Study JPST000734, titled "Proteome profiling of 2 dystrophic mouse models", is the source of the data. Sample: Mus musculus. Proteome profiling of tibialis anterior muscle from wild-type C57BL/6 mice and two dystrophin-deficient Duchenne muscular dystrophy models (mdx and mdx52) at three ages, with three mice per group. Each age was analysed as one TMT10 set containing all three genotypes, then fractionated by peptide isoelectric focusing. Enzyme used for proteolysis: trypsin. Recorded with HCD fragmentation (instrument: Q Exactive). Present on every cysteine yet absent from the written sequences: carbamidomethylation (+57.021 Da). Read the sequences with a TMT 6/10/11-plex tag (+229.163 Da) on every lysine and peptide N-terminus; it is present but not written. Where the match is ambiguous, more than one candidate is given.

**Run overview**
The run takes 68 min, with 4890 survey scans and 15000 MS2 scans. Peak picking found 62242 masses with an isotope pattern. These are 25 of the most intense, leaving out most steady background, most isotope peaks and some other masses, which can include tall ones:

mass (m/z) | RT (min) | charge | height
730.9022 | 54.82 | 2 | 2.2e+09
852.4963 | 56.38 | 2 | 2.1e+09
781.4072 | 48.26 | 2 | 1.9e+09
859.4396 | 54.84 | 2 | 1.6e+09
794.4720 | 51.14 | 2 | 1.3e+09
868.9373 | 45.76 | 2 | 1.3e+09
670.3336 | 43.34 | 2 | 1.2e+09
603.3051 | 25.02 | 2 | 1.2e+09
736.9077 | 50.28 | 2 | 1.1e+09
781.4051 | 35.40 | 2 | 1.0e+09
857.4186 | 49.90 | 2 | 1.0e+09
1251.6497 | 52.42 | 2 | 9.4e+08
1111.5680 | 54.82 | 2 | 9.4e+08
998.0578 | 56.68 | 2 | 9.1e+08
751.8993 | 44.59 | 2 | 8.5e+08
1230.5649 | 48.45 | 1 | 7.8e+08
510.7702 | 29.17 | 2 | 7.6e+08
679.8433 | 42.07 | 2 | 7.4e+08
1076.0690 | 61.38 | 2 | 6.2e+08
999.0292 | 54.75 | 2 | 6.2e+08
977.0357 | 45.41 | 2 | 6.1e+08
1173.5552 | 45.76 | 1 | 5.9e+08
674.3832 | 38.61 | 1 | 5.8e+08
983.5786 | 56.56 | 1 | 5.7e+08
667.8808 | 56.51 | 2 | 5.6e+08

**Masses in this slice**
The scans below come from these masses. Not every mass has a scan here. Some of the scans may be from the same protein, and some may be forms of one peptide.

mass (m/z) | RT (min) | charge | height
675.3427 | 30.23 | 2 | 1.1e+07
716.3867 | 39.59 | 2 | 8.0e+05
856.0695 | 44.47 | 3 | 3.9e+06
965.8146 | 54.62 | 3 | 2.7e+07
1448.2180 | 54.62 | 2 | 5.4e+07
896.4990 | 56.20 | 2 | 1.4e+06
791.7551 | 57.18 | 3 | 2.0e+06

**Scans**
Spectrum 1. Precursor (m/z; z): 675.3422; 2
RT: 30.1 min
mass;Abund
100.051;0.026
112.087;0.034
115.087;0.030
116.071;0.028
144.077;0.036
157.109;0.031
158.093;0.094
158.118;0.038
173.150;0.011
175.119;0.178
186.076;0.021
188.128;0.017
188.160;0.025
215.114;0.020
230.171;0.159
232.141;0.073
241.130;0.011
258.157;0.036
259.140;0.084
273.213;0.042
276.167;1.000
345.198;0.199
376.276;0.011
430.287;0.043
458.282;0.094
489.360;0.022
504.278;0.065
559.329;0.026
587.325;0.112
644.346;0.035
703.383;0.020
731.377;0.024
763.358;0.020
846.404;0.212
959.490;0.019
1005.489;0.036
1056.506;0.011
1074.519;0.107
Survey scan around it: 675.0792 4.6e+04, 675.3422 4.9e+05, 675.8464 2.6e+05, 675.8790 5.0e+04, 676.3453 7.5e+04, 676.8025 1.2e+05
Identified fragments: y1 +R (175.119), y2 +T (276.167), y4 +ID (504.278), y7 +GSD (763.358), y9 +LE (1005.489), b1 +D (345.198), b2 +L (458.282), b3 +E (587.325), b4 +G (644.346), b5 +S (731.377), b6 +D (846.404), b7 +I (959.490), b8 +D (1074.519), y1-H2O (157.109), y1-NH3 (158.093), y2-H2O (258.157), y2-NH3 (259.140), b8-H2O (1056.506), a2 (430.287), a3 (559.329), a5 (703.383), imm R-NH3 (112.087), intact tag (230.171)
Best match: DLEGSDIDTR
Confidence in the match: almost certain, 99%
From: Exportin-2 (Cse1l, Q9ERK4)

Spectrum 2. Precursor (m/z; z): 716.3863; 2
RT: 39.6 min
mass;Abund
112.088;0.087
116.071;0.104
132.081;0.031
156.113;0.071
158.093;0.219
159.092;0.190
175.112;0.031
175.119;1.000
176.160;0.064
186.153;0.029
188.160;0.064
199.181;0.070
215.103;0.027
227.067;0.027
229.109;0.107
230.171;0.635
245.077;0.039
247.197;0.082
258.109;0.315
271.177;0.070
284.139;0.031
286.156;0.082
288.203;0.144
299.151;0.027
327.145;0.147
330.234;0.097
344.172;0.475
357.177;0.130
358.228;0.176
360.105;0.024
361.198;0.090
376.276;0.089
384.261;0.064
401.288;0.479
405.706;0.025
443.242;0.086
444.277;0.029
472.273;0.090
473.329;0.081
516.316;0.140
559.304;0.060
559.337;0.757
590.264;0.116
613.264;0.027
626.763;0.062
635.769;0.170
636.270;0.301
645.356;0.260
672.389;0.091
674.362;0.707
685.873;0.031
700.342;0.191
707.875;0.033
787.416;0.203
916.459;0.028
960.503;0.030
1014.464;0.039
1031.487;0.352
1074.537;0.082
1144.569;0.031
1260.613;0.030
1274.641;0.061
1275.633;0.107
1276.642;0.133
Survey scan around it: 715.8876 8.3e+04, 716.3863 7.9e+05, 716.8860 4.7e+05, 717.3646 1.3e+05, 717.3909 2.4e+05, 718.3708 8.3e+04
Identified fragments: y1 +R (175.119), y2 +I (288.203), y3 +L (401.288), y4 +D (516.316), y5 +E (645.356), y8 +SLD (960.503), y9 +N (1074.537), b1 +Q (358.228), b2 +N (472.273), b3 +S (559.304), b4 +L (672.389), b5 +D (787.416), b6 +E (916.459), b7 +D (1031.487), b8 +L (1144.569), y1-NH3 (158.093), y2-NH3 (271.177), y3-NH3 (384.261), b7-NH3 (1014.464), a1 (330.234), a2 (444.277), precursor-NH3++ (707.875), int DED (360.105), imm R-NH3 (112.088), intact tag (230.171)
Best match: QNSLDEDLIR
Confidence in the match: almost certain, 99%
From: Ubiquitin-like modifier-activating enzyme 1 (Uba1, Q02053)

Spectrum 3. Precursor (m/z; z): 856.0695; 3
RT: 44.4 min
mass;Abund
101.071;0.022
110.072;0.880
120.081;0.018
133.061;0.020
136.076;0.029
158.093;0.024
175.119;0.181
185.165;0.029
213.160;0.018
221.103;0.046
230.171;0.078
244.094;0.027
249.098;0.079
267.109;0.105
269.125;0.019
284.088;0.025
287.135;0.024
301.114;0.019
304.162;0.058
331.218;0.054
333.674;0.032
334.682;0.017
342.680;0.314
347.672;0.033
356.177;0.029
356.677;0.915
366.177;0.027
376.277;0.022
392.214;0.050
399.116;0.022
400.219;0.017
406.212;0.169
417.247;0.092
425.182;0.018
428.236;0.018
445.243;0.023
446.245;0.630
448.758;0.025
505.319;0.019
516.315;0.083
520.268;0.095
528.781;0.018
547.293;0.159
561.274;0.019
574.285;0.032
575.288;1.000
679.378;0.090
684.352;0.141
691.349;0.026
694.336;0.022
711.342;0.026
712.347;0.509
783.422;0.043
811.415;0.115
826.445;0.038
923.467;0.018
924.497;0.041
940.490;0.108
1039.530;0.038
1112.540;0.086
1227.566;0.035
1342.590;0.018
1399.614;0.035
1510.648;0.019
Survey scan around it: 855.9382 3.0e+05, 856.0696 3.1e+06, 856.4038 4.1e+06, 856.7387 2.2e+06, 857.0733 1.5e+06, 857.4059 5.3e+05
Identified fragments: y1 +R (175.119), y2 +E (304.162), y3 +I (417.247), y4 +V (516.315), y5 +Y (679.378), y6 +F (826.445), y7 +N (940.490), y9 +GD (1112.540), y10 +D (1227.566), y11 +D (1342.590), y12 +G (1399.614), b1 +T (331.218), b2 +D (446.245), b3 +E (575.288), b4 +H (712.347), b4++ (356.677), b5 +V (811.415), b5++ (406.212), b6 +I (924.497), b7 +D (1039.530), b7++ (520.268), y1-NH3 (158.093), y2-NH3 (287.135), y3-NH3 (400.219), y7-NH3 (923.467), y13-NH3 (1510.648), b2-H2O (428.236), b4-H2O (694.336), b4-H2O++ (347.672), a3 (547.293), a4 (684.352), a5 (783.422), int VI-CO (185.165), int VI (213.160), int DQ (244.094), int EH-H2O (249.098), int EH (267.109), int DQG (301.114), int EHV (366.177), int NFY (425.182), imm Q (101.071), imm H (110.072), imm F (120.081), imm Y (136.076), intact tag (230.171)
Best match: TDEHVIDQGDDGDNFYVIER
Confidence in the match: almost certain, 99%
From: cAMP-dependent protein kinase type II-alpha regulatory subunit (Prkar2a, P12367)

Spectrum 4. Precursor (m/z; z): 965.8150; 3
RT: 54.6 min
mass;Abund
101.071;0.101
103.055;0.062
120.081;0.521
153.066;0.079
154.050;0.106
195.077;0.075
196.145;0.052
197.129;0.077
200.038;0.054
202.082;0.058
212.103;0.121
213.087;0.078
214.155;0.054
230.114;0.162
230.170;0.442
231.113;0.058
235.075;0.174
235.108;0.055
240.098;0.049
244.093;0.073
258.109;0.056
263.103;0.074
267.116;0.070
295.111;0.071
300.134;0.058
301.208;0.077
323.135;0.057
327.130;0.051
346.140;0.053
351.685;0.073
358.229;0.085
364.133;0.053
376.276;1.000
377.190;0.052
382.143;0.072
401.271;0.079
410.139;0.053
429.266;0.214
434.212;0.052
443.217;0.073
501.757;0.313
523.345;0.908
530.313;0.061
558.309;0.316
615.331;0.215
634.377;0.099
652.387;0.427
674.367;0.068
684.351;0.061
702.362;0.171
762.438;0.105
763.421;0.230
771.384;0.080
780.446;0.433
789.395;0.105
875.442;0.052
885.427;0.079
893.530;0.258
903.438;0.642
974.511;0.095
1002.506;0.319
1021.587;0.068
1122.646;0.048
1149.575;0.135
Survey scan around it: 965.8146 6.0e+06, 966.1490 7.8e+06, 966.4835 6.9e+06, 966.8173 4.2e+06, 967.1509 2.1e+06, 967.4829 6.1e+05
Identified fragments: y1 +K (376.276), y2 +F (523.345), y3 +E (652.387), y4 +Q (780.446), y5 +I (893.530), y6 +Q (1021.587), y7 +T (1122.646), b1 +A (301.208), b2 +G (358.229), b3 +A (429.266), b4 +E (558.309), b5 +G (615.331), b6 +S (702.362), b7 +S (789.395), b8 +N (903.438), b9 +V (1002.506), b10 +F (1149.575), y3-H2O (634.377), y4-H2O (762.438), y4-NH3 (763.421), b6-H2O (684.351), b7-H2O (771.384), b8-H2O (885.427), a3 (401.271), a4 (530.313), a6 (674.367), a8 (875.442), a9 (974.511), int SN (202.082), int QT-H2O (212.103), int QT (230.114), int SM[Oxidation] (235.075), int FS (235.108), int QE-H2O (240.098), int DQ (244.093), int QE (258.109), int FD (263.103), int M[Oxidation]F-CO (267.116), int M[Oxidation]F (295.111), int FSM[Oxidation]-H2O (364.133), int FSM[Oxidation] (382.143), int M[Oxidation]FD (410.139), imm Q (101.071), imm F (120.081), intact tag (230.170)
Best match: AGAEGSSNVFSM[Oxidation]FDQTQIQEFK
Confidence in the match: almost certain, 99%
From: Myosin regulatory light chain 11 (Myl11, P97457)

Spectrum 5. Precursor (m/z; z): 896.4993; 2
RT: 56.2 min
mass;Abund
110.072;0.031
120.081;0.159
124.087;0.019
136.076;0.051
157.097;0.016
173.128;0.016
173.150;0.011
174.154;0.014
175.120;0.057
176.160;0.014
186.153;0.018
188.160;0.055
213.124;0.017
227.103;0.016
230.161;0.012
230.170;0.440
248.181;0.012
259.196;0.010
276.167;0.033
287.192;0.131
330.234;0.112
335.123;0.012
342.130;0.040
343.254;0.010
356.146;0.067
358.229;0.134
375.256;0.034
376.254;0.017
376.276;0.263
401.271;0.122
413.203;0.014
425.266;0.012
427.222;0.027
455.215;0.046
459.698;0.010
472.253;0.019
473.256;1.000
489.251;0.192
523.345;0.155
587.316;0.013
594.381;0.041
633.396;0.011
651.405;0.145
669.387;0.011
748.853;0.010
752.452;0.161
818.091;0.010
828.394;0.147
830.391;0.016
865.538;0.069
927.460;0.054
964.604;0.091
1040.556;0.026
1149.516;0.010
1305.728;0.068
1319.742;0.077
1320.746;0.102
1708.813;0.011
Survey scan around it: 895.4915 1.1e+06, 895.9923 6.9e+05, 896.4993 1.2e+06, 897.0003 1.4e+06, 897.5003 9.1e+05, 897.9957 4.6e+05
Identified fragments: y1 +K (376.276), y2 +F (523.345), y3 +A (594.381), y4 +G (651.405), y5 +T (752.452), y6 +I (865.538), y7 +V (964.604), y10 +PE[Methyl]D (1319.742), b1 +G (287.192), b2 +A (358.229), b3 +D (473.256), b6 +PE[Methyl]D (828.394), b7 +V (927.460), b8 +I (1040.556), y4-H2O (633.396), a1 (259.196), a2 (330.234), int DPE[Methyl] (356.146), int PE[Methyl]DV (455.215), imm F (120.081), intact tag (230.170), y10 13C (1320.746)
Best match: GADPE[Methyl]DVITGAFK
Confidence in the match: more likely than not, 70%
Lower-ranked matches: GADPED[Methyl]VITGAFK (less likely, 15%)
The peaks do not settle the modification site.
From: Myosin regulatory light chain 11 (Myl11, P97457)

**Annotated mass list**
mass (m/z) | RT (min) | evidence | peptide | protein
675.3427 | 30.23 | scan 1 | DLEGSDIDTR | Cse1l
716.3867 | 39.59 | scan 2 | QNSLDEDLIR | Uba1
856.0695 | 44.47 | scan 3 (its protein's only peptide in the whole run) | TDEHVIDQGDDGDNFYVIER | Prkar2a (rests on one peptide)
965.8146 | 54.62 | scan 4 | AGAEGSSNVFSM[Oxidation]FDQTQIQEFK | Myl11
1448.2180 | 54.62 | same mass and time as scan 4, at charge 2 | AGAEGSSNVFSM[Oxidation]FDQTQIQEFK | Myl11
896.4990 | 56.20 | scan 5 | GADPE[Methyl]DVITGAFK (site uncertain) | Myl11
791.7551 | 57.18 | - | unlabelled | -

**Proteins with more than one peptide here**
- Scans 4 and 5: 2 peptides of Myosin regulatory light chain 11 (Myl11, P97457). These scans cover residues 10-31 and 93-105 of its 169 residues.